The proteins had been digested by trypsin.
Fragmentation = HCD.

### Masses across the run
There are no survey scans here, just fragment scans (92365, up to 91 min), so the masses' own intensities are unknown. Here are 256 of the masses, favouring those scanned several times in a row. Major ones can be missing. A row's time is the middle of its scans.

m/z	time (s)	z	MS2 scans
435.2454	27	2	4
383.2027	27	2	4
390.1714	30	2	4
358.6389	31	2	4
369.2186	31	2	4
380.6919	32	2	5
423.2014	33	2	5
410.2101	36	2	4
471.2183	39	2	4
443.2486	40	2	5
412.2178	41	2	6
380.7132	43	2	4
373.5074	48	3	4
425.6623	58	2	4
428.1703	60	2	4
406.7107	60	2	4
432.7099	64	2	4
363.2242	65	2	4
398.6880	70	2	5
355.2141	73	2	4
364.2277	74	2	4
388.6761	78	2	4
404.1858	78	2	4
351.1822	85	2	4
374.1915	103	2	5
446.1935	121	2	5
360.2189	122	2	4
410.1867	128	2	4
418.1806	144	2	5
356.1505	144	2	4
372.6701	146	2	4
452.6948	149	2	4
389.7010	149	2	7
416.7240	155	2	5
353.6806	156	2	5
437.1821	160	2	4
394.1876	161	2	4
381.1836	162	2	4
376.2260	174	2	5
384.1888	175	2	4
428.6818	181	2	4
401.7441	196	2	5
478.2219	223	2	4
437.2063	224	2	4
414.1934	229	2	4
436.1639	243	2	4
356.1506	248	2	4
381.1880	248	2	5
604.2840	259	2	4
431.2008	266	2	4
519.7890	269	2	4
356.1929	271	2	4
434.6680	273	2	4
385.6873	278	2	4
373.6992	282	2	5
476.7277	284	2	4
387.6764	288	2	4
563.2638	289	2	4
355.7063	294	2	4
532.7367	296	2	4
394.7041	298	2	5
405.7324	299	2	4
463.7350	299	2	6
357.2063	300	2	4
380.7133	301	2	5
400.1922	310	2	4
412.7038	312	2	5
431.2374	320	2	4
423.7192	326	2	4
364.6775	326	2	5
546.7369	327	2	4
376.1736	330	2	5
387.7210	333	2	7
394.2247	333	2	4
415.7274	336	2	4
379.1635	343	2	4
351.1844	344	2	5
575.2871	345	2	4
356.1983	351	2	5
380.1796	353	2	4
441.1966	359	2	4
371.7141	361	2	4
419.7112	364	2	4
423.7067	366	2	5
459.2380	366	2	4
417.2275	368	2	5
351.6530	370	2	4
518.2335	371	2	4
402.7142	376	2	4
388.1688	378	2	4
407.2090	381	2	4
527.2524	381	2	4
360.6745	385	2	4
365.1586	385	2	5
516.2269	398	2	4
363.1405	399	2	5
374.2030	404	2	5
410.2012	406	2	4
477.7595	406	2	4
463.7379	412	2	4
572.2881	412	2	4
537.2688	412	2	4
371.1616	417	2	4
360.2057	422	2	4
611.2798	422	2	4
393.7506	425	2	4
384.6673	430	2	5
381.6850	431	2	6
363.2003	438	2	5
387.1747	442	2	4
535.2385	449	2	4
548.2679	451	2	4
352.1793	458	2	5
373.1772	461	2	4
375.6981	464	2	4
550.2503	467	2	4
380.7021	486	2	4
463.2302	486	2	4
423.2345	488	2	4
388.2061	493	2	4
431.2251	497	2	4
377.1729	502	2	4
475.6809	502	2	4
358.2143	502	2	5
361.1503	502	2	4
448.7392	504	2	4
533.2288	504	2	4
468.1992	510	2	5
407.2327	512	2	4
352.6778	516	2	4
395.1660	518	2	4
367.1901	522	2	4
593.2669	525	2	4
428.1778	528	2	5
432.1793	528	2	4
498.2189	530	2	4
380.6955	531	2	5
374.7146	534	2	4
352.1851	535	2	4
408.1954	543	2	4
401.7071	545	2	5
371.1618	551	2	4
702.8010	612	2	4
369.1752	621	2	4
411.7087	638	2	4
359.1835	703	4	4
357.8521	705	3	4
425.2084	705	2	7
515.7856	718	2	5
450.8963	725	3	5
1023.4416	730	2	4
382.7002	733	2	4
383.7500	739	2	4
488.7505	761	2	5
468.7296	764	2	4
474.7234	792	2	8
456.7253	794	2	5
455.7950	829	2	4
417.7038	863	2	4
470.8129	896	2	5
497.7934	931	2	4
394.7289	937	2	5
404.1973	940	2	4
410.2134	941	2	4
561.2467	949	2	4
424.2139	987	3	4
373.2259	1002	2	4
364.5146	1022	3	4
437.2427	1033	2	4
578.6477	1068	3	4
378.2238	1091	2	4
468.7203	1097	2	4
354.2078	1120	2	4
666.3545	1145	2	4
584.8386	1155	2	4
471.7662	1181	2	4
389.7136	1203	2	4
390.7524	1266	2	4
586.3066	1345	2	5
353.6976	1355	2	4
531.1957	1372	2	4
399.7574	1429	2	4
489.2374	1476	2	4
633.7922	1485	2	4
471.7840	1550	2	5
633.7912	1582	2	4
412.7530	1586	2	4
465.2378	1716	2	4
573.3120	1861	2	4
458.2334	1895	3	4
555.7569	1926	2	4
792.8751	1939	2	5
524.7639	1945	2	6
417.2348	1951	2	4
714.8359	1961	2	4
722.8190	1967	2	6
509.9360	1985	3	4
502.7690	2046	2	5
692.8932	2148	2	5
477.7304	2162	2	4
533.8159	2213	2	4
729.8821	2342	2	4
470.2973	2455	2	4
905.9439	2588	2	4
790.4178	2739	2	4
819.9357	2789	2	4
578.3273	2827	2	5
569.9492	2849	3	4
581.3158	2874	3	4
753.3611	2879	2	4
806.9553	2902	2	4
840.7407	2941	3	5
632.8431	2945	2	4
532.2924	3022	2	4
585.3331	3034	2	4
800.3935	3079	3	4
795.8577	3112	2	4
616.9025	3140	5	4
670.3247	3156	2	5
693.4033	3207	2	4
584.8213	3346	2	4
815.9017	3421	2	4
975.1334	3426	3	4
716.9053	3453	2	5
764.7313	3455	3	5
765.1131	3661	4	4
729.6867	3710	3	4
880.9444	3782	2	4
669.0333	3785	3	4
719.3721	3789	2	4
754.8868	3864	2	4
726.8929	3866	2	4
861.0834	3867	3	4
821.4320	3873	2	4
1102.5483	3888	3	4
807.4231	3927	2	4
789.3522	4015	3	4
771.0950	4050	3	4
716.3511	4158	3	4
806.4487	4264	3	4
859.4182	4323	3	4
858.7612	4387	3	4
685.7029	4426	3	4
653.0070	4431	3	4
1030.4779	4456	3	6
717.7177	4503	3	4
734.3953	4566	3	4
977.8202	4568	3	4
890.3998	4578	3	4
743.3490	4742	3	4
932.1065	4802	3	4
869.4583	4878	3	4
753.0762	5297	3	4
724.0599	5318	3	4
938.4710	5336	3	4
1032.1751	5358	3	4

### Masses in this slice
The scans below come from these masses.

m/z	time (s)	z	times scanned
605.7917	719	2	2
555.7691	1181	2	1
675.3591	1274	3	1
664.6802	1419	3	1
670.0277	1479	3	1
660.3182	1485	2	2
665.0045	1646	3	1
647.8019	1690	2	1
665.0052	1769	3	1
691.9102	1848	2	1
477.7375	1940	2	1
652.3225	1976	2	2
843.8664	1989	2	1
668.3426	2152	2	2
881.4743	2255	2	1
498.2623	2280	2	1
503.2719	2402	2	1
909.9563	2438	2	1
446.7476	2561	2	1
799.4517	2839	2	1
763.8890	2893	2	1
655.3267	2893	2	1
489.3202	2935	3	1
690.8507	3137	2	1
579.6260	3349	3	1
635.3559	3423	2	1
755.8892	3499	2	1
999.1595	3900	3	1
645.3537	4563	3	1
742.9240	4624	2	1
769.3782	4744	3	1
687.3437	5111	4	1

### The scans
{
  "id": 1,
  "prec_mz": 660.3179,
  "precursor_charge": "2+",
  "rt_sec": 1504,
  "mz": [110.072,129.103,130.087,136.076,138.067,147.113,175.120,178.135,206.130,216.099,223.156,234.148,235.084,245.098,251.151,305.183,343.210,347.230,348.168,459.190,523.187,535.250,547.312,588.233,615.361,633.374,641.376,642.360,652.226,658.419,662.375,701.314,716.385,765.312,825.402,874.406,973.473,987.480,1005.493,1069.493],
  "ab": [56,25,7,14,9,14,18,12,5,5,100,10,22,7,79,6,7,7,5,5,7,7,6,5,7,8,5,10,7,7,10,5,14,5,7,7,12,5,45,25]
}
Possible sequences:
1. HLPM[Oxidation]YDELASK (secure, 99%)
Peak assignments:
| m/z | ion |
|---|---|
| 110.072 | imm(H) |
| 129.103 | y1-H2O |
| 130.087 | y1-NH3 |
| 136.076 | imm(Y) |
| 147.113 | y1 |
| 223.156 | a2 |
| 234.148 | y2 |
| 245.098 | internal-PM[Oxidation] |
| 251.151 | b2 |
| 305.183 | y3 |
| 523.187 | internal-PM[Oxidation]YD |
| 535.250 | y9++ |
| 547.312 | y5 |
| 765.312 | internal-PM[Oxidation]YDEL |
| 825.402 | y7 |
| 1005.493 | y9-CH4SO |
| 1069.493 | y9 |

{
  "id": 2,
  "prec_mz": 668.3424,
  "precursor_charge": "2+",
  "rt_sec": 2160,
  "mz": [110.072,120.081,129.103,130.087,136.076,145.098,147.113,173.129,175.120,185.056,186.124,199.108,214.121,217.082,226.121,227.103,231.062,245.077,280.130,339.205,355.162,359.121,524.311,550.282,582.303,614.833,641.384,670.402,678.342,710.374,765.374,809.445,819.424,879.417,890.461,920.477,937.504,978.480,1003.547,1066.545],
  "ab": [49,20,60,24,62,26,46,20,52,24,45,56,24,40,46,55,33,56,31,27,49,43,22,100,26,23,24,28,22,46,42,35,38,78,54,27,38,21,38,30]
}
Possible sequences:
1. ATPEQVADYTLK (secure, 99%)
Peak assignments:
| m/z | ion |
|---|---|
| 129.103 | y1-H2O |
| 130.087 | y1-NH3 |
| 136.076 | imm(Y) |
| 145.098 | a2 |
| 147.113 | y1 |
| 355.162 | internal-PEQ |
| 524.311 | y4 |
| 582.303 | y10++ |
| 710.374 | y6 |
| 809.445 | y7 |
| 920.477 | y8-NH3 |
| 937.504 | y8 |
| 1066.545 | y9 |

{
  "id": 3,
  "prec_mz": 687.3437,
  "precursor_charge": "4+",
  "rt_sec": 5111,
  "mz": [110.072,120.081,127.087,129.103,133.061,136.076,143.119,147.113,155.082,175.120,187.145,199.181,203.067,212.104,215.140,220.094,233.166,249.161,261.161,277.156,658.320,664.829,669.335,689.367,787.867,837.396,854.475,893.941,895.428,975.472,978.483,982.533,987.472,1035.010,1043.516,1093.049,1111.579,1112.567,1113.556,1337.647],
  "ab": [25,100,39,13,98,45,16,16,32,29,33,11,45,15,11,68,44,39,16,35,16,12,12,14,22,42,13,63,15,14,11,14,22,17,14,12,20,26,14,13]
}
Possible sequences:
1. GPFDNLLQHLSDPWHNTIVQTLSN (probable, 90%)
Peak assignments:
| m/z | ion |
|---|---|
| 110.072 | imm(H) |
| 120.081 | imm(F) |
| 127.087 | a2 |
| 133.061 | y1 |
| 155.082 | b2 |
| 187.145 | internal-TI-CO |
| 203.067 | y2-NH3 |
| 215.140 | internal-TI |
| 220.094 | y2 |
| 658.320 | b17+++ |
| 669.335 | b12++ |
| 1035.010 | b18-NH3++ |
| 1043.516 | b18++ |
| 1093.049 | b19++ |
| 1337.647 | b12 |

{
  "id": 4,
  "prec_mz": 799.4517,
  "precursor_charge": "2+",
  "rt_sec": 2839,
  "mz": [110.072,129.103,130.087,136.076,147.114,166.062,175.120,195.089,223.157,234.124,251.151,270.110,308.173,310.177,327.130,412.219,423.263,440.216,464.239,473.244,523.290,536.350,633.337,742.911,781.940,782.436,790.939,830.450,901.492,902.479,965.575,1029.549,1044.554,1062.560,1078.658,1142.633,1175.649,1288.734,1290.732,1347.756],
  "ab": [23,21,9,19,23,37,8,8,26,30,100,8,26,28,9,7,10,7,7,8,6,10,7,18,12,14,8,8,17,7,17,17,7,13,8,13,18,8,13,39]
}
Possible sequences:
1. LHGPDIGATTVLLYK (secure, 99%)
Peak assignments:
| m/z | ion |
|---|---|
| 110.072 | imm(H) |
| 129.103 | y1-H2O |
| 130.087 | y1-NH3 |
| 136.076 | imm(Y) |
| 147.114 | y1 |
| 195.089 | internal-HG |
| 223.157 | a2 |
| 251.151 | b2 |
| 270.110 | internal-GPD |
| 308.173 | b3 |
| 310.177 | y2 |
| 423.263 | y3 |
| 473.244 | b10-H2O++ |
| 536.350 | y4 |
| 633.337 | b6 |
| 742.911 | y14++ |
| 790.939 | parent-NH3++ |
| 965.575 | y9 |
| 1044.554 | b11-H2O |
| 1062.560 | b11 |
| 1078.658 | y10 |
| 1175.649 | b12 |
| 1288.734 | b13 |
| 1290.732 | y12 |
| 1347.756 | y13 |

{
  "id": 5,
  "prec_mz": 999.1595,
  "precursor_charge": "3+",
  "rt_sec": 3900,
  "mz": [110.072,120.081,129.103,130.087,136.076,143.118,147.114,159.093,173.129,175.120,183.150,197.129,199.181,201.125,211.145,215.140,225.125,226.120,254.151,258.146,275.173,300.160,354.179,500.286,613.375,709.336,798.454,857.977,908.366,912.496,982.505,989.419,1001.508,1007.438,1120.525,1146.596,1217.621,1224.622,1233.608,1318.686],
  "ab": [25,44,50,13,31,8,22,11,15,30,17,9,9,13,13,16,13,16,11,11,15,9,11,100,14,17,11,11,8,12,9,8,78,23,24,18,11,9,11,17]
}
Possible sequences:
1. GDFKDEDTVLIDTEVTAFSNGQLPQQK (secure, 99%)
Peak assignments:
| m/z | ion |
|---|---|
| 120.081 | imm(F) |
| 129.103 | y1-H2O |
| 130.087 | y1-NH3 |
| 147.114 | y1 |
| 173.129 | internal-TV-CO |
| 183.150 | internal-LP-CO |
| 201.125 | internal-TV |
| 211.145 | internal-LP |
| 226.120 | internal-PQ |
| 258.146 | y2-NH3 |
| 275.173 | y2 |
| 354.179 | internal-PQQ |
| 500.286 | y4 |
| 613.375 | y5 |
| 798.454 | y7 |
| 908.366 | b8 |
| 912.496 | y8 |
| 982.505 | y9-NH3 |
| 989.419 | b9-H2O |
| 1007.438 | b9 |
| 1120.525 | b10 |
| 1146.596 | y10 |
| 1217.621 | y11 |
| 1233.608 | b11 |
| 1318.686 | y12 |

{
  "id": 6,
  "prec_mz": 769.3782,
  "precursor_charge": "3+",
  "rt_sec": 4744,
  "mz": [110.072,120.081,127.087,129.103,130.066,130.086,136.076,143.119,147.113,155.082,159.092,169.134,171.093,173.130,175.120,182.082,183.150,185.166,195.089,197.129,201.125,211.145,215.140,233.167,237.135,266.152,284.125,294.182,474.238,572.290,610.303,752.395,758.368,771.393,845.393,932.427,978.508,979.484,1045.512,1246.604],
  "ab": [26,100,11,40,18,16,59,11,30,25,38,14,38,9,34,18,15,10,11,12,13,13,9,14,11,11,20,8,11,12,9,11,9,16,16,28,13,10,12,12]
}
Possible sequences:
1. EPPPAPLFEPGELSSWSFYR (probable, 90%)
Peak assignments:
| m/z | ion |
|---|---|
| 120.081 | imm(F) |
| 127.087 | internal-PG-CO |
| 136.076 | imm(Y) |
| 155.082 | internal-PG |
| 159.092 | imm(W) |
| 173.130 | internal-LS-CO |
| 175.120 | y1 |
| 183.150 | internal-PL-CO |
| 201.125 | internal-LS |
| 211.145 | internal-PL |
| 266.152 | internal-PPA |
| 284.125 | internal-EPG |
| 474.238 | b5-H2O |
| 572.290 | y4 |
| 758.368 | y5 |
| 845.393 | y6 |
| 932.427 | y7 |
| 978.508 | b9 |
| 1045.512 | y8 |

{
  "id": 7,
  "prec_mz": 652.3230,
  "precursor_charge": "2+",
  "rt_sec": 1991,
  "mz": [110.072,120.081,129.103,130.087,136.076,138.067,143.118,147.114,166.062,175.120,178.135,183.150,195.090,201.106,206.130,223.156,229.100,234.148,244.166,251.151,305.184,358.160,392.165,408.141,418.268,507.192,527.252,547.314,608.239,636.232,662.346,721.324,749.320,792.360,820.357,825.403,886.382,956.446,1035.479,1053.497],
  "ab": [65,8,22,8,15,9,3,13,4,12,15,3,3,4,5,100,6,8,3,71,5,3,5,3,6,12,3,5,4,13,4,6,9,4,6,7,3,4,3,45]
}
Against scan 1, this peptide measures about 15.99 Da lighter. Shared peaks include scan 1's b2, y1, y2, y3, y5 and y7. Shifted by that mass, divided by the ion's charge: that scan's y9 to 1053.497, y9++ to 527.252.
Possible sequences:
1. HLPMYDELASK (secure, 99%)
Peak assignments:
| m/z | ion |
|---|---|
| 110.072 | imm(H) |
| 129.103 | y1-H2O |
| 130.087 | y1-NH3 |
| 136.076 | imm(Y) |
| 147.114 | y1 |
| 201.106 | internal-PM-CO |
| 223.156 | a2 |
| 229.100 | internal-PM |
| 234.148 | y2 |
| 251.151 | b2 |
| 305.184 | y3 |
| 392.165 | internal-PMY |
| 408.141 | internal-YDE |
| 418.268 | y4 |
| 507.192 | internal-PMYD |
| 527.252 | y9++ |
| 547.314 | y5 |
| 636.232 | internal-PMYDE |
| 662.346 | y6 |
| 749.320 | internal-PMYDEL |
| 825.403 | y7 |
| 886.382 | b7 |
| 956.446 | y8 |
| 1035.479 | y9-H2O |
| 1053.497 | y9 |

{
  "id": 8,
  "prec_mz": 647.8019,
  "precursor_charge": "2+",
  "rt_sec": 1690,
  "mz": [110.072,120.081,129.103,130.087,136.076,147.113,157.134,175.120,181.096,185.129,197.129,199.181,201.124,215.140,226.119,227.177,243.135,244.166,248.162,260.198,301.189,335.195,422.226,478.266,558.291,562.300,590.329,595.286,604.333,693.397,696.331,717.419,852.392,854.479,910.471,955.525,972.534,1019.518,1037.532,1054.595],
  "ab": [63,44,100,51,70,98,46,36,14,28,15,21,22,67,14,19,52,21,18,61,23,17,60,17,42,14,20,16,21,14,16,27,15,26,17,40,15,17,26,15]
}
Possible sequences:
1. ALEEMYPQGEK (probable, 90%)
Peak assignments:
| m/z | ion |
|---|---|
| 129.103 | y1-H2O |
| 130.087 | y1-NH3 |
| 136.076 | imm(Y) |
| 147.113 | y1 |
| 157.134 | a2 |
| 185.129 | b2 |
| 558.291 | y5 |
| 852.392 | y7 |

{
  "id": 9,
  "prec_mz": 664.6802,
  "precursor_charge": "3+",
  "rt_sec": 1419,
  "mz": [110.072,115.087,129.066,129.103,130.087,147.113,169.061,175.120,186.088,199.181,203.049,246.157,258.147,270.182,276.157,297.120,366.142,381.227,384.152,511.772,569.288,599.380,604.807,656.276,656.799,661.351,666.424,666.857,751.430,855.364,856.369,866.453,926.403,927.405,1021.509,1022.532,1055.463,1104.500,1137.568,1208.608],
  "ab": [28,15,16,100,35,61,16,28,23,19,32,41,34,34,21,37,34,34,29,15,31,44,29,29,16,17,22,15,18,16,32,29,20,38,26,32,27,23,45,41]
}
Possible sequences:
1. EGQSIGVIADGVDANGKPHK (probable, 90%)
Peak assignments:
| m/z | ion |
|---|---|
| 110.072 | imm(H) |
| 129.103 | y1-H2O |
| 130.087 | y1-NH3 |
| 147.113 | y1 |
| 169.061 | b2-H2O |
| 186.088 | internal-GQ |
| 258.147 | internal-SIG |
| 270.182 | internal-IGV |
| 297.120 | b3-H2O |
| 381.227 | y3 |
| 384.152 | b4-H2O |
| 511.772 | y10++ |
| 569.288 | y11++ |
| 604.807 | y12++ |
| 661.351 | y13++ |
| 751.430 | y7 |
| 866.453 | y8 |
| 1022.532 | y10 |
| 1137.568 | y11 |
| 1208.608 | y12 |

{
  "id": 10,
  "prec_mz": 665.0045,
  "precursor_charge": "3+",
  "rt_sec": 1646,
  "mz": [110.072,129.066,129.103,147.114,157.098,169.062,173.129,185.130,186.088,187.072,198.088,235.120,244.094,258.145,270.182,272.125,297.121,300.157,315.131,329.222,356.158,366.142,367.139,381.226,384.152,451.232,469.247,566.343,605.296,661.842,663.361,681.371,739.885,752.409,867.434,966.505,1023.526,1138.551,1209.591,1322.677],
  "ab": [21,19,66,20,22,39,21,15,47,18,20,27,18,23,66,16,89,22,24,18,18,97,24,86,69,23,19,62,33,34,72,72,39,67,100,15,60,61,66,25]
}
Compared with scan 9, the neutral mass is about 0.97 Da heavier. The peaks in common include that scan's y1 and y3. Moved by the same mass: scan 9's y7 to 752.409, y8 to 867.434, y10 to 1023.526, y11 to 1138.551, y12 to 1209.591.
Possible sequences:
1. EGQSIGVIADGVDAN[Deamidated]GKPHK (secure, 99%)
Peak assignments:
| m/z | ion |
|---|---|
| 110.072 | imm(H) |
| 129.103 | y1-H2O |
| 147.114 | y1 |
| 157.098 | internal-GV |
| 169.062 | b2-H2O |
| 185.130 | internal-IA |
| 186.088 | internal-GQ |
| 187.072 | b2 |
| 235.120 | internal-PH |
| 244.094 | internal-ADG |
| 258.145 | internal-SIG |
| 270.182 | internal-IGV |
| 272.125 | internal-DGV |
| 297.121 | b3-H2O |
| 300.157 | internal-IAD |
| 315.131 | b3 |
| 381.226 | y3 |
| 384.152 | b4-H2O |
| 566.343 | y5 |
| 605.296 | y12++ |
| 661.842 | y13++ |
| 681.371 | y6 |
| 739.885 | y15++ |
| 752.409 | y7 |
| 867.434 | y8 |
| 966.505 | y9 |
| 1023.526 | y10 |
| 1138.551 | y11 |
| 1209.591 | y12 |
| 1322.677 | y13 |

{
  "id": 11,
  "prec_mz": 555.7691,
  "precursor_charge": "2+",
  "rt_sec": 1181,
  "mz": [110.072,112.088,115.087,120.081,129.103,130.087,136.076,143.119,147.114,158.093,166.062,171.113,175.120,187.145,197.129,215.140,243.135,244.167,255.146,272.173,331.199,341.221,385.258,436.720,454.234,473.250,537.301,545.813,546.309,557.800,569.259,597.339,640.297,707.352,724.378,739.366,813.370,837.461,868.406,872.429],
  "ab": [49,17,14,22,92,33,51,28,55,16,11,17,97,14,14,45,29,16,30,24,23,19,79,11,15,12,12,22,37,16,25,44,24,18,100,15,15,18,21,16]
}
Possible sequences:
1. IEEVAN[Deamidated]GSYK (secure, 99%)
Peak assignments:
| m/z | ion |
|---|---|
| 129.103 | y1-H2O |
| 130.087 | y1-NH3 |
| 136.076 | imm(Y) |
| 147.114 | y1 |
| 215.140 | a2 |
| 243.135 | b2 |
| 454.234 | y4 |
| 569.259 | y5 |
| 640.297 | y6 |
| 739.366 | y7 |
| 868.406 | y8 |

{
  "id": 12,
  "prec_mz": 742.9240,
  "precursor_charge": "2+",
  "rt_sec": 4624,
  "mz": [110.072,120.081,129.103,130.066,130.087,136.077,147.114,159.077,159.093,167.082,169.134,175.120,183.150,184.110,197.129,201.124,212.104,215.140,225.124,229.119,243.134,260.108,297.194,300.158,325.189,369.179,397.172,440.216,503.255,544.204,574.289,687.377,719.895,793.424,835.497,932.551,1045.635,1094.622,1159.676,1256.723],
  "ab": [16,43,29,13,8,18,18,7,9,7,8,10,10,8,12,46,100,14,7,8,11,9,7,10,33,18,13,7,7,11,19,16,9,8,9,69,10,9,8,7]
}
Possible sequences:
1. DIPNLPYIEAIVK (secure, 99%)
Peak assignments:
| m/z | ion |
|---|---|
| 129.103 | y1-H2O |
| 130.087 | y1-NH3 |
| 136.077 | imm(Y) |
| 147.114 | y1 |
| 201.124 | a2 |
| 229.119 | b2 |
| 325.189 | internal-IPN |
| 440.216 | b4 |
| 503.255 | internal-PYIE |
| 574.289 | internal-PYIEA |
| 687.377 | internal-PYIEAI |
| 835.497 | y7 |
| 932.551 | y8 |
| 1045.635 | y9 |
| 1159.676 | y10 |
| 1256.723 | y11 |

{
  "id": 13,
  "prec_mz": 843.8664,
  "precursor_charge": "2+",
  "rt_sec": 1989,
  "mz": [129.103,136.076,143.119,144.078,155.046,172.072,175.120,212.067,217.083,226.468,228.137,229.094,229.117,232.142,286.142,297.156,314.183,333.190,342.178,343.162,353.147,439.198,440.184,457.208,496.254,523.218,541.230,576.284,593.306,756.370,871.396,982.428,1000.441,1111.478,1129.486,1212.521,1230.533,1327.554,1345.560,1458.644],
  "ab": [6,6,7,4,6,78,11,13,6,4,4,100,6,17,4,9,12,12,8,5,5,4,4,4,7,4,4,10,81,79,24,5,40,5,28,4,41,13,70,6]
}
Possible sequences:
1. NGGIDTEEDYPYTGR (secure, 99%)
Peak assignments:
| m/z | ion |
|---|---|
| 136.076 | imm(Y) |
| 144.078 | a2 |
| 155.046 | b2-NH3 |
| 172.072 | b2 |
| 175.120 | y1 |
| 212.067 | b3-NH3 |
| 217.083 | internal-DT |
| 228.137 | internal-GGI |
| 229.094 | b3 |
| 229.117 | internal-ID |
| 232.142 | y2 |
| 286.142 | internal-GID |
| 314.183 | a4 |
| 333.190 | y3 |
| 342.178 | b4 |
| 343.162 | internal-GGID |
| 439.198 | b5-H2O |
| 440.184 | b5-NH3 |
| 457.208 | b5 |
| 496.254 | y4 |
| 541.230 | b6-NH3 |
| 576.284 | y5-NH3 |
| 593.306 | y5 |
| 756.370 | y6 |
| 871.396 | y7 |
| 982.428 | y8-H2O |
| 1000.441 | y8 |
| 1111.478 | y9-H2O |
| 1129.486 | y9 |
| 1212.521 | y10-H2O |
| 1230.533 | y10 |
| 1327.554 | y11-H2O |
| 1345.560 | y11 |
| 1458.644 | y12 |

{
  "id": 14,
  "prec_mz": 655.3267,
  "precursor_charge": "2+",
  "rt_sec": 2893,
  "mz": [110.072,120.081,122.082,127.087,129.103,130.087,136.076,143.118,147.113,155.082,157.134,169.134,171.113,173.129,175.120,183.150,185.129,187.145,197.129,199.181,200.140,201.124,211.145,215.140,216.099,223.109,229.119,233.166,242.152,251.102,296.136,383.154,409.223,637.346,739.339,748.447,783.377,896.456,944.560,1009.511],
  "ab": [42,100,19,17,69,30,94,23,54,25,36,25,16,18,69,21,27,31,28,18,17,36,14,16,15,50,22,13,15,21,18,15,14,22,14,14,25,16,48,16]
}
Possible sequences:
1. ENGLIFMEASAK (probable, 90%)
Peak assignments:
| m/z | ion |
|---|---|
| 120.081 | imm(F) |
| 129.103 | y1-H2O |
| 130.087 | y1-NH3 |
| 147.113 | y1 |
| 200.140 | y2-H2O |
| 201.124 | y2-NH3 |
| 216.099 | a2 |
| 783.377 | y7 |
| 896.456 | y8 |

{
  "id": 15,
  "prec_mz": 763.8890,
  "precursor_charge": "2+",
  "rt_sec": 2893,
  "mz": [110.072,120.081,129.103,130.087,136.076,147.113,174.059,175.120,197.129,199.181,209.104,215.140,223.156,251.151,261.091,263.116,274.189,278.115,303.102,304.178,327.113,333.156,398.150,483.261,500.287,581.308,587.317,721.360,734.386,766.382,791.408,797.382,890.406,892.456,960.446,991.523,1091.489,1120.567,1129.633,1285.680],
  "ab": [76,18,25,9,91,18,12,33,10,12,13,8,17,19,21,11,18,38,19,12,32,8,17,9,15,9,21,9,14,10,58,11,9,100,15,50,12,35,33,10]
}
Possible sequences:
1. [Acetyl]-M[Oxidation]HAPVLVLQDSMK (probable, 90%)
Peak assignments:
| m/z | ion |
|---|---|
| 110.072 | imm(H) |
| 129.103 | y1-H2O |
| 130.087 | y1-NH3 |
| 147.113 | y1 |
| 263.116 | b2-CH4SO |
| 327.113 | b2 |
| 398.150 | b3 |
| 721.360 | y6 |
| 1129.633 | y10 |
Further peaks fit a co-eluting peptide: GGYMEVTGFSPEVR/2 at m/z 764.86, with y1 175.120, y2 274.189, b3 278.115, y4 500.287, y5 587.317, y6 734.386, y7 791.408, y8 892.456, y9 991.523, y10 1120.567

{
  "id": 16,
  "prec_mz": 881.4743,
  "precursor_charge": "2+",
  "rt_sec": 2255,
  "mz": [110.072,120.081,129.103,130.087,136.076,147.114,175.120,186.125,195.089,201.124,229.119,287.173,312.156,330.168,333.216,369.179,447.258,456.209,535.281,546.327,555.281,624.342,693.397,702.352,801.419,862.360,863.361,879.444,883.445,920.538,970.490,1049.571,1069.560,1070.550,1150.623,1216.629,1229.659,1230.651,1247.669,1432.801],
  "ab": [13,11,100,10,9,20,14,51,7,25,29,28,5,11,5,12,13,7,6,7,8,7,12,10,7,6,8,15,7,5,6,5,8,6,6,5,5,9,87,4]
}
Possible sequences:
1. DLTGKPTEQVFVNSVK (secure, 99%)
Peak assignments:
| m/z | ion |
|---|---|
| 120.081 | imm(F) |
| 129.103 | y1-H2O |
| 130.087 | y1-NH3 |
| 147.114 | y1 |
| 186.125 | internal-GK |
| 201.124 | a2 |
| 229.119 | b2 |
| 287.173 | internal-TGK |
| 312.156 | b3-H2O |
| 330.168 | b3 |
| 333.216 | y3 |
| 369.179 | b4-H2O |
| 447.258 | y4 |
| 456.209 | internal-PTEQ |
| 535.281 | b10++ |
| 546.327 | y5 |
| 555.281 | internal-PTEQV |
| 624.342 | y11++ |
| 693.397 | y6 |
| 702.352 | internal-PTEQVF |
| 920.538 | y8 |
| 970.490 | b9 |
| 1049.571 | y9 |
| 1069.560 | b10 |
| 1150.623 | y10 |
| 1216.629 | b11 |
| 1229.659 | y11-H2O |
| 1230.651 | y11-NH3 |
| 1247.669 | y11 |
| 1432.801 | y13 |

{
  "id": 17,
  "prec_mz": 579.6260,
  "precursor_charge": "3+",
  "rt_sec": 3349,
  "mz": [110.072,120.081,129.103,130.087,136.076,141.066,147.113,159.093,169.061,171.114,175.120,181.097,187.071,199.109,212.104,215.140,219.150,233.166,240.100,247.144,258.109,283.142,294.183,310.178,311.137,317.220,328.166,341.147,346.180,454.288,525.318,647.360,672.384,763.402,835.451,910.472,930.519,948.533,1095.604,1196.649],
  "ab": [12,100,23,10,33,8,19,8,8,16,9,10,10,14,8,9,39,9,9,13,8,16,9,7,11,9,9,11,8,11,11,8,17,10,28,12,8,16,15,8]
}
Possible sequences:
1. EGAADPTFLYFAHGLK (secure, 99%)
Peak assignments:
| m/z | ion |
|---|---|
| 110.072 | imm(H) |
| 120.081 | imm(F) |
| 129.103 | y1-H2O |
| 130.087 | y1-NH3 |
| 136.076 | imm(Y) |
| 147.113 | y1 |
| 169.061 | b2-H2O |
| 171.114 | internal-GL |
| 181.097 | internal-PT-H2O |
| 187.071 | b2 |
| 199.109 | internal-PT |
| 240.100 | b3-H2O |
| 258.109 | b3 |
| 311.137 | b4-H2O |
| 317.220 | y3 |
| 328.166 | internal-PTF-H2O |
| 346.180 | internal-PTF |
| 525.318 | y5 |
| 647.360 | y11++ |
| 672.384 | y6 |
| 835.451 | y7 |
| 948.533 | y8 |
| 1095.604 | y9 |
| 1196.649 | y10 |

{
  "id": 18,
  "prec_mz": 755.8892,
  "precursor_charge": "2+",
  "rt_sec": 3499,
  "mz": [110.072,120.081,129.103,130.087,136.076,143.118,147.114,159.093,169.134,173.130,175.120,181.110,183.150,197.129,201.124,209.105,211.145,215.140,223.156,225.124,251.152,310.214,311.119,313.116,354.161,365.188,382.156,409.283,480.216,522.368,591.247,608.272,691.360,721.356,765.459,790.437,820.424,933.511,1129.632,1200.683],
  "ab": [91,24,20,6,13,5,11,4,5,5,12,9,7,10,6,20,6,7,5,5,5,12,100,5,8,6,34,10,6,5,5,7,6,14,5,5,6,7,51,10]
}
Against scan 15, this peptide measures about 16.00 Da lighter. Shared peaks include that scan's y1, y6 and y10. Shifted by that mass: scan 15's b2 to 311.119, b3 to 382.156.
Possible sequences:
1. [Acetyl]-MHAPVLVLQDSMK (secure, 99%)
Peak assignments:
| m/z | ion |
|---|---|
| 110.072 | imm(H) |
| 129.103 | y1-H2O |
| 130.087 | y1-NH3 |
| 147.114 | y1 |
| 169.134 | internal-PV-CO |
| 181.110 | internal-HA-CO |
| 197.129 | internal-PV |
| 209.105 | internal-HA |
| 310.214 | internal-PVL |
| 311.119 | b2 |
| 354.161 | a3 |
| 365.188 | y3 |
| 382.156 | b3 |
| 409.283 | internal-PVLV |
| 480.216 | y4 |
| 522.368 | internal-PVLVL |
| 591.247 | y5-NH3 |
| 608.272 | y5 |
| 691.360 | b6 |
| 721.356 | y6 |
| 790.437 | b7 |
| 820.424 | y7 |
| 933.511 | y8 |
| 1129.632 | y10 |
| 1200.683 | y11 |

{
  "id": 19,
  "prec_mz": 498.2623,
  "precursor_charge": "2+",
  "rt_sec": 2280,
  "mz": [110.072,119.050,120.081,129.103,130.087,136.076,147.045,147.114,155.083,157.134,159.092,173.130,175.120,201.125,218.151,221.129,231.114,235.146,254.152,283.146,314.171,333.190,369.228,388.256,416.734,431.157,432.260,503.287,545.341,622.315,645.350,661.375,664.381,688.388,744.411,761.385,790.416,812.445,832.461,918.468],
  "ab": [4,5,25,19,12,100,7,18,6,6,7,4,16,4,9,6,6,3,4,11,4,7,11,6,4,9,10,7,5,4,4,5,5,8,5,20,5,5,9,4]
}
Possible sequences:
1. YVT[Dehydrated]FDGLAK (probable, 85%)
2. other (outside chance, 15%)
Peak assignments:
| m/z | ion |
|---|---|
| 120.081 | imm(F) |
| 129.103 | y1-H2O |
| 130.087 | y1-NH3 |
| 136.076 | imm(Y) |
| 147.114 | y1 |
| 201.125 | y2-NH3 |
| 218.151 | y2 |
| 231.114 | internal-T[Dehydrated]F |
| 235.146 | a2 |
| 388.256 | y4 |
| 416.734 | y8++ |
| 503.287 | y5 |
| 832.461 | y8 |

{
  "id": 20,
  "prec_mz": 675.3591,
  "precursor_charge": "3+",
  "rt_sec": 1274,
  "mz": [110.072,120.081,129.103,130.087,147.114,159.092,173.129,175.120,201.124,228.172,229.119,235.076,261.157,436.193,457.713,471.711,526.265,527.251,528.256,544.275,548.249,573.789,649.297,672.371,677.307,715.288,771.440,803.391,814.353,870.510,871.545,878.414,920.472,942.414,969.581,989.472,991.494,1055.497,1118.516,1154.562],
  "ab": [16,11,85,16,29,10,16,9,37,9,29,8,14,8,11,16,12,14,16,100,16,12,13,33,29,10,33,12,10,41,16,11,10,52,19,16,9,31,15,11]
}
Possible sequences:
1. SM[Oxidation]TQHNVGALVVVKPGENK (secure, 99%)
Peak assignments:
| m/z | ion |
|---|---|
| 110.072 | imm(H) |
| 129.103 | y1-H2O |
| 130.087 | y1-NH3 |
| 147.114 | y1 |
| 228.172 | internal-VK |
| 235.076 | b2 |
| 261.157 | y2 |
| 436.193 | b8++ |
| 471.711 | b9++ |
| 526.265 | y5-H2O |
| 527.251 | y5-NH3 |
| 528.256 | b10++ |
| 544.275 | y5 |
| 672.371 | y6 |
| 715.288 | b6 |
| 771.440 | y7 |
| 814.353 | b7 |
| 870.510 | y8 |
| 878.414 | b9-CH4SO |
| 942.414 | b9 |
| 969.581 | y9 |
| 991.494 | b10-CH4SO |
| 1055.497 | b10 |
| 1154.562 | b11 |

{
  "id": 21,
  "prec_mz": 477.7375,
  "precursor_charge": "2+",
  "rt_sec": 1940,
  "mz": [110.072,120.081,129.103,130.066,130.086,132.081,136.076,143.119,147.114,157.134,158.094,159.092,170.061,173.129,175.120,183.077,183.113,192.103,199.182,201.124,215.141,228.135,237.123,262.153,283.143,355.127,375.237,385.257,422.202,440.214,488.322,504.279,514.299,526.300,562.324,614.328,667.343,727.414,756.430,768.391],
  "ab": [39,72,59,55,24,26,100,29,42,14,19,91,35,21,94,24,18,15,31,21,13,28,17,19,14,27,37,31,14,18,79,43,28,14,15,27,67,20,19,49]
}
Possible sequences:
1. WTYSLER (secure, 99%)
Peak assignments:
| m/z | ion |
|---|---|
| 136.076 | imm(Y) |
| 158.094 | y1-NH3 |
| 159.092 | imm(W) |
| 175.120 | y1 |
| 504.279 | y4 |
| 667.343 | y5 |
| 768.391 | y6 |

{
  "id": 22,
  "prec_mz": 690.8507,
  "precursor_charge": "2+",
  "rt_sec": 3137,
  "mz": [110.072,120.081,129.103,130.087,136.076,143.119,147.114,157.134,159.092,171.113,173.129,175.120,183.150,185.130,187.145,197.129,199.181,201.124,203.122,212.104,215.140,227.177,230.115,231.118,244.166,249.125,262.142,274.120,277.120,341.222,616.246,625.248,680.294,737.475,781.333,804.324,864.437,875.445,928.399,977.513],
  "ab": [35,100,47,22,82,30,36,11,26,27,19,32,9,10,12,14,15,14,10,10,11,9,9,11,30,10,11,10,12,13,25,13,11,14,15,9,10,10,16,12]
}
Possible sequences:
1. QTLYWSATWPK (probable, 90%)
Peak assignments:
| m/z | ion |
|---|---|
| 129.103 | y1-H2O |
| 130.087 | y1-NH3 |
| 136.076 | imm(Y) |
| 147.114 | y1 |
| 159.092 | imm(W) |
| 212.104 | b2-H2O |
| 230.115 | b2 |
| 244.166 | y2 |
| 875.445 | y7 |

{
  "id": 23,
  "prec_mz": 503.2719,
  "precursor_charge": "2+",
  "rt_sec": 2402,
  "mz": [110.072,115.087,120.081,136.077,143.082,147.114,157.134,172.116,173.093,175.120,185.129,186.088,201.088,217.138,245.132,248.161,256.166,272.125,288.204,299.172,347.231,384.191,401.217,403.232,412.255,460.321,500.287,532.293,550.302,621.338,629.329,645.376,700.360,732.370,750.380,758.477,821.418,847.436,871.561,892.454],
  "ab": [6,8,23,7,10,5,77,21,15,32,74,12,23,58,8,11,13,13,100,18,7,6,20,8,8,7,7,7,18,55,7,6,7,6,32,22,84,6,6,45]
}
Possible sequences:
1. LAAEAFDLR (secure, 99%)
Peak assignments:
| m/z | ion |
|---|---|
| 115.087 | internal-AA-CO |
| 120.081 | imm(F) |
| 143.082 | internal-AA |
| 157.134 | a2 |
| 173.093 | internal-AE-CO |
| 175.120 | y1 |
| 185.129 | b2 |
| 201.088 | internal-AE |
| 256.166 | b3 |
| 272.125 | internal-AAE |
| 288.204 | y2 |
| 403.232 | y3 |
| 532.293 | y4-H2O |
| 550.302 | y4 |
| 621.338 | y5 |
| 732.370 | y6-H2O |
| 750.380 | y6 |
| 821.418 | y7 |
| 892.454 | y8 |

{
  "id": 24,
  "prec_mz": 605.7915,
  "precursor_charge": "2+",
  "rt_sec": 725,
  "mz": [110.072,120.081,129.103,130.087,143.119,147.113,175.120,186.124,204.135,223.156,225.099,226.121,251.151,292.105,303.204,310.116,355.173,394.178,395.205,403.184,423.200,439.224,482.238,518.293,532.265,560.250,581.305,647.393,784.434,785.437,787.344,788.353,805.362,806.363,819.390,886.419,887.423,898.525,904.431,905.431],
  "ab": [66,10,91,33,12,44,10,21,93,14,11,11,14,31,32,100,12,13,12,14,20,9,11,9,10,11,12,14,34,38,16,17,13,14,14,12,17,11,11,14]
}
Possible sequences:
1. FEKE[Methyl]AAEMNK (outside chance, 20%)
2. FEKEAAE[Methyl]MNK (outside chance, 20%)
3. other (uncertain, 60%)
The peaks do not settle the modification site.
Peak assignments (first sequence):
| m/z | ion |
|---|---|
| 120.081 | imm(F) |
| 129.103 | y1-H2O |
| 130.087 | y1-NH3 |
| 147.113 | y1 |
| 532.265 | y9++ |
| 788.353 | y7-H2O |
| 806.363 | y7 |
| 819.390 | b7 |

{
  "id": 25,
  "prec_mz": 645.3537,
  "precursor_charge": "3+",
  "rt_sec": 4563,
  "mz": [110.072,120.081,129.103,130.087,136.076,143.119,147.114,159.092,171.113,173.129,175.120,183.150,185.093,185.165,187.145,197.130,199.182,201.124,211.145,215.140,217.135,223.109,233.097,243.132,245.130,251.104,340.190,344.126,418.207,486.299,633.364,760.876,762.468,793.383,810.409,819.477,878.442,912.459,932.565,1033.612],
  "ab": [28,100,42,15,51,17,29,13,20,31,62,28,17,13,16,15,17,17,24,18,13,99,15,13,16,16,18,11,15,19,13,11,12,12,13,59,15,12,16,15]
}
Possible sequences:
1. SYDPLELIELKFPLEK (probable, 90%)
Peak assignments:
| m/z | ion |
|---|---|
| 120.081 | imm(F) |
| 129.103 | y1-H2O |
| 130.087 | y1-NH3 |
| 136.076 | imm(Y) |
| 147.114 | y1 |
| 223.109 | a2 |
| 233.097 | b2-H2O |
| 251.104 | b2 |
| 486.299 | y4 |
| 633.364 | y5 |

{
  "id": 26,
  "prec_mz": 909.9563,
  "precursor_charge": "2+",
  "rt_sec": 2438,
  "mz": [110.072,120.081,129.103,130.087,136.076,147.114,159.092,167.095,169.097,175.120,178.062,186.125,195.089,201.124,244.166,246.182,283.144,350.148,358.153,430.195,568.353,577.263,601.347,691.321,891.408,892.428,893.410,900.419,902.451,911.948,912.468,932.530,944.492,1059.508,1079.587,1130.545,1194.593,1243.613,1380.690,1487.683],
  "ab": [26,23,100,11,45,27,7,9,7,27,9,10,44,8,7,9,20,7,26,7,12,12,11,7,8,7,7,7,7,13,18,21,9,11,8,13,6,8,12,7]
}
Possible sequences:
1. YFKGEDFPAQNYIVK (probable, 90%)
Peak assignments:
| m/z | ion |
|---|---|
| 120.081 | imm(F) |
| 129.103 | y1-H2O |
| 130.087 | y1-NH3 |
| 136.076 | imm(Y) |
| 147.114 | y1 |
| 246.182 | y2 |
| 283.144 | a2 |
| 430.195 | internal-KGED |
| 932.530 | y8 |
| 1079.587 | y9 |
| 1194.593 | y10 |
| 1380.690 | y12 |

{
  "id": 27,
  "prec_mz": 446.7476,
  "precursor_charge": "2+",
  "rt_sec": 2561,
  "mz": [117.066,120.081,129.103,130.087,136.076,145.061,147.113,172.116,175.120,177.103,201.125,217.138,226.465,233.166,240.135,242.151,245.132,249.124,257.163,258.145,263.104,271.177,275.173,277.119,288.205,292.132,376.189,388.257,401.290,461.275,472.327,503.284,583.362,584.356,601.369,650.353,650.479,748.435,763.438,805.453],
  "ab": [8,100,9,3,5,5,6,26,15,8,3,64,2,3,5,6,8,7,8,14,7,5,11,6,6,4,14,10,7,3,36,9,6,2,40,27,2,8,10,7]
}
Possible sequences:
1. SGFEALLR (secure, 99%)
Peak assignments:
| m/z | ion |
|---|---|
| 117.066 | a2 |
| 120.081 | imm(F) |
| 145.061 | b2 |
| 175.120 | y1 |
| 249.124 | internal-FE-CO |
| 271.177 | y2-NH3 |
| 277.119 | internal-FE |
| 288.205 | y2 |
| 292.132 | b3 |
| 401.290 | y3 |
| 472.327 | y4 |
| 583.362 | y5-H2O |
| 601.369 | y5 |
| 748.435 | y6 |
| 805.453 | y7 |

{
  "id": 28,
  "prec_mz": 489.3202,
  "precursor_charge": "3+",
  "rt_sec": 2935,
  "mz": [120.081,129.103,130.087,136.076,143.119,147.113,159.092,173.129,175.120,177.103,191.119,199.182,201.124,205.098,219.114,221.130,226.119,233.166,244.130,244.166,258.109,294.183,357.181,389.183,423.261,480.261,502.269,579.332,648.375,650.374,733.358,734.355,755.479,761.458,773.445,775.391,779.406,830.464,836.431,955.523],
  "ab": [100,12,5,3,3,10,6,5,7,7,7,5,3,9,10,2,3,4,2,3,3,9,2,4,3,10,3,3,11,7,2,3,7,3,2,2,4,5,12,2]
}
Possible sequences:
1. LLSVGIKPVILTGR (uncertain, 60%)
2. other (uncertain, 40%)
Peak assignments:
| m/z | ion |
|---|---|
| 175.120 | y1 |
| 199.182 | a2 |
| 755.479 | y7 |

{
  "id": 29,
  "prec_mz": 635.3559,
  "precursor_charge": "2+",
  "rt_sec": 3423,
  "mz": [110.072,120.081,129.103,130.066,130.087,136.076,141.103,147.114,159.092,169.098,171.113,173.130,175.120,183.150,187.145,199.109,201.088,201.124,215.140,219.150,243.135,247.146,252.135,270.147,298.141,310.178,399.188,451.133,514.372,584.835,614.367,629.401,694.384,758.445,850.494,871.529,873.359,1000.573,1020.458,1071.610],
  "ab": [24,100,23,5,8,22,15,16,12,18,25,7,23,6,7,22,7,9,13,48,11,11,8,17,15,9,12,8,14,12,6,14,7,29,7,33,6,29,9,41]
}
Possible sequences:
1. TPAEIEDIILR (secure, 99%)
Peak assignments:
| m/z | ion |
|---|---|
| 171.113 | a2 |
| 175.120 | y1 |
| 199.109 | b2 |
| 252.135 | b3-H2O |
| 270.147 | b3 |
| 298.141 | internal-PAE |
| 399.188 | b4 |
| 514.372 | y4 |
| 584.835 | y10++ |
| 629.401 | y5 |
| 758.445 | y6 |
| 871.529 | y7 |
| 1000.573 | y8 |
| 1071.610 | y9 |

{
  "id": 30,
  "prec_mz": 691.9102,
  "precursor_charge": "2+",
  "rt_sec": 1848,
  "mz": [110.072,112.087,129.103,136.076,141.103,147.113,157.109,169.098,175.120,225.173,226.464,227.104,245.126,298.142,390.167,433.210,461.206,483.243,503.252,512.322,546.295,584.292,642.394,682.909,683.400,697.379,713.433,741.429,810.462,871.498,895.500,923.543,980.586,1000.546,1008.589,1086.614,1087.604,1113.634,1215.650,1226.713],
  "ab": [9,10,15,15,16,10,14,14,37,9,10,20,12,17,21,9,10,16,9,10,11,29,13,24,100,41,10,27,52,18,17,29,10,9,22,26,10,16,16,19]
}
Possible sequences:
1. RLIESAAPGIISR (secure, 99%)
Peak assignments:
| m/z | ion |
|---|---|
| 112.087 | imm(R-NH3) |
| 141.103 | internal-AP-CO |
| 157.109 | y1-H2O |
| 169.098 | internal-AP |
| 175.120 | y1 |
| 245.126 | y2-NH3 |
| 512.322 | b4 |
| 642.394 | y6 |
| 682.909 | parent-H2O++ |
| 683.400 | parent-NH3++ |
| 713.433 | y7 |
| 741.429 | b7 |
| 871.498 | y9 |
| 895.500 | b9 |
| 980.586 | a10 |
| 1000.546 | y10 |
| 1008.589 | b10 |
| 1113.634 | y11 |
| 1226.713 | y12 |

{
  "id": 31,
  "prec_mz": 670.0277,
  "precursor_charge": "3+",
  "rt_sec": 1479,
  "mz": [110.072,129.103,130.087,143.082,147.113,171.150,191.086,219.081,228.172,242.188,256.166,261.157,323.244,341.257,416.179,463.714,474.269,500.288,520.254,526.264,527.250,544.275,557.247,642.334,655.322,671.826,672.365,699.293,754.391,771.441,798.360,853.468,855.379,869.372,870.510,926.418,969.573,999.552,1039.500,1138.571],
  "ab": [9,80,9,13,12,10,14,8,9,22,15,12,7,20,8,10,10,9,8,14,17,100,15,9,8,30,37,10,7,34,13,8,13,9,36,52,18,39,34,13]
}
Relative to scan 20, the neutral mass is about 15.99 Da lighter. The peaks in common include scan 20's y1, y2, y5, y6, y7, y8 and y9. Moved by the same mass, divided by the ion's charge: that scan's b2 to 219.081, b6 to 699.293, b7 to 798.360, b9 to 926.418, b9++ to 463.714.
Possible sequences:
1. SMTQHNVGALVVVKPGENK (secure, 99%)
Peak assignments:
| m/z | ion |
|---|---|
| 110.072 | imm(H) |
| 129.103 | y1-H2O |
| 130.087 | y1-NH3 |
| 147.113 | y1 |
| 191.086 | a2 |
| 219.081 | b2 |
| 228.172 | internal-VK |
| 261.157 | y2 |
| 463.714 | b9++ |
| 520.254 | b10++ |
| 526.264 | y5-H2O |
| 527.250 | y5-NH3 |
| 544.275 | y5 |
| 672.365 | y6 |
| 699.293 | b6 |
| 771.441 | y7 |
| 798.360 | b7 |
| 853.468 | y8-NH3 |
| 855.379 | b8 |
| 870.510 | y8 |
| 926.418 | b9 |
| 969.573 | y9 |
| 1039.500 | b10 |
| 1138.571 | b11 |

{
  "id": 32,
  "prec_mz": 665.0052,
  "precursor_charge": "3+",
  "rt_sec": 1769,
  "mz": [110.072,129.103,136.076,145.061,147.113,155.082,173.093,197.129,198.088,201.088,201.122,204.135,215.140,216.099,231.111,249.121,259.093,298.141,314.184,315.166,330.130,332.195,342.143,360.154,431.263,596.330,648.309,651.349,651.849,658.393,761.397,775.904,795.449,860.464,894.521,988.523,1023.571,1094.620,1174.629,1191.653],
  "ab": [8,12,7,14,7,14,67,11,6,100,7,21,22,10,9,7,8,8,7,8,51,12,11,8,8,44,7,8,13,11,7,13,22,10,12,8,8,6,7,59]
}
Possible sequences:
1. AEEISGSQPAEVHNLVQGK (secure, 99%)
Peak assignments:
| m/z | ion |
|---|---|
| 110.072 | imm(H) |
| 129.103 | y1-H2O |
| 145.061 | internal-SG |
| 147.113 | y1 |
| 173.093 | a2 |
| 198.088 | internal-SQ-H2O |
| 201.088 | b2 |
| 201.122 | internal-IS |
| 204.135 | y2 |
| 216.099 | internal-SQ |
| 259.093 | internal-EE |
| 298.141 | internal-PAE |
| 314.184 | y3-H2O |
| 315.166 | y3-NH3 |
| 330.130 | b3 |
| 332.195 | y3 |
| 360.154 | internal-SGSQ |
| 431.263 | y4 |
| 596.330 | y11++ |
| 648.309 | internal-PAEVHN |
| 651.349 | y12-H2O++ |
| 651.849 | y12-NH3++ |
| 658.393 | y6 |
| 775.904 | y15++ |
| 795.449 | y7 |
| 894.521 | y8 |
| 1023.571 | y9 |
| 1174.629 | y11-NH3 |
| 1191.653 | y11 |

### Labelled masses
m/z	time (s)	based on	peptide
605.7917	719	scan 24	FEKE[Methyl]AAEMNK (only a guess)
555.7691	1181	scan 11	IEEVAN[Deamidated]GSYK
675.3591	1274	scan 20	SM[Oxidation]TQHNVGALVVVKPGENK
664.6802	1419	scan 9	EGQSIGVIADGVDANGKPHK
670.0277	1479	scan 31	SMTQHNVGALVVVKPGENK
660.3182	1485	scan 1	HLPM[Oxidation]YDELASK
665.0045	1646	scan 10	EGQSIGVIADGVDAN[Deamidated]GKPHK
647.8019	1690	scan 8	ALEEMYPQGEK
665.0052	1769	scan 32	AEEISGSQPAEVHNLVQGK
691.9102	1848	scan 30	RLIESAAPGIISR
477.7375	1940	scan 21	WTYSLER
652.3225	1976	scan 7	HLPMYDELASK
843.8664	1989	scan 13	NGGIDTEEDYPYTGR
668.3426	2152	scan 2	ATPEQVADYTLK
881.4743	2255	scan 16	DLTGKPTEQVFVNSVK
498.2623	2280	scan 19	YVT[Dehydrated]FDGLAK
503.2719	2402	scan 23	LAAEAFDLR
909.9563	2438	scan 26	YFKGEDFPAQNYIVK
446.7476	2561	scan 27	SGFEALLR
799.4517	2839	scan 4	LHGPDIGATTVLLYK
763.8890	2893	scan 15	[Acetyl]-M[Oxidation]HAPVLVLQDSMK
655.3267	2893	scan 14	ENGLIFMEASAK
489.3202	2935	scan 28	LLSVGIKPVILTGR (uncertain)
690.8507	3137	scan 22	QTLYWSATWPK
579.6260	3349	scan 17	EGAADPTFLYFAHGLK
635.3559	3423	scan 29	TPAEIEDIILR
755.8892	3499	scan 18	[Acetyl]-MHAPVLVLQDSMK
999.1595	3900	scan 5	GDFKDEDTVLIDTEVTAFSNGQLPQQK
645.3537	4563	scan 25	SYDPLELIELKFPLEK
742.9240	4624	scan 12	DIPNLPYIEAIVK
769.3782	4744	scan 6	EPPPAPLFEPGELSSWSFYR
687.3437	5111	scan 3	GPFDNLLQHLSDPWHNTIVQTLSN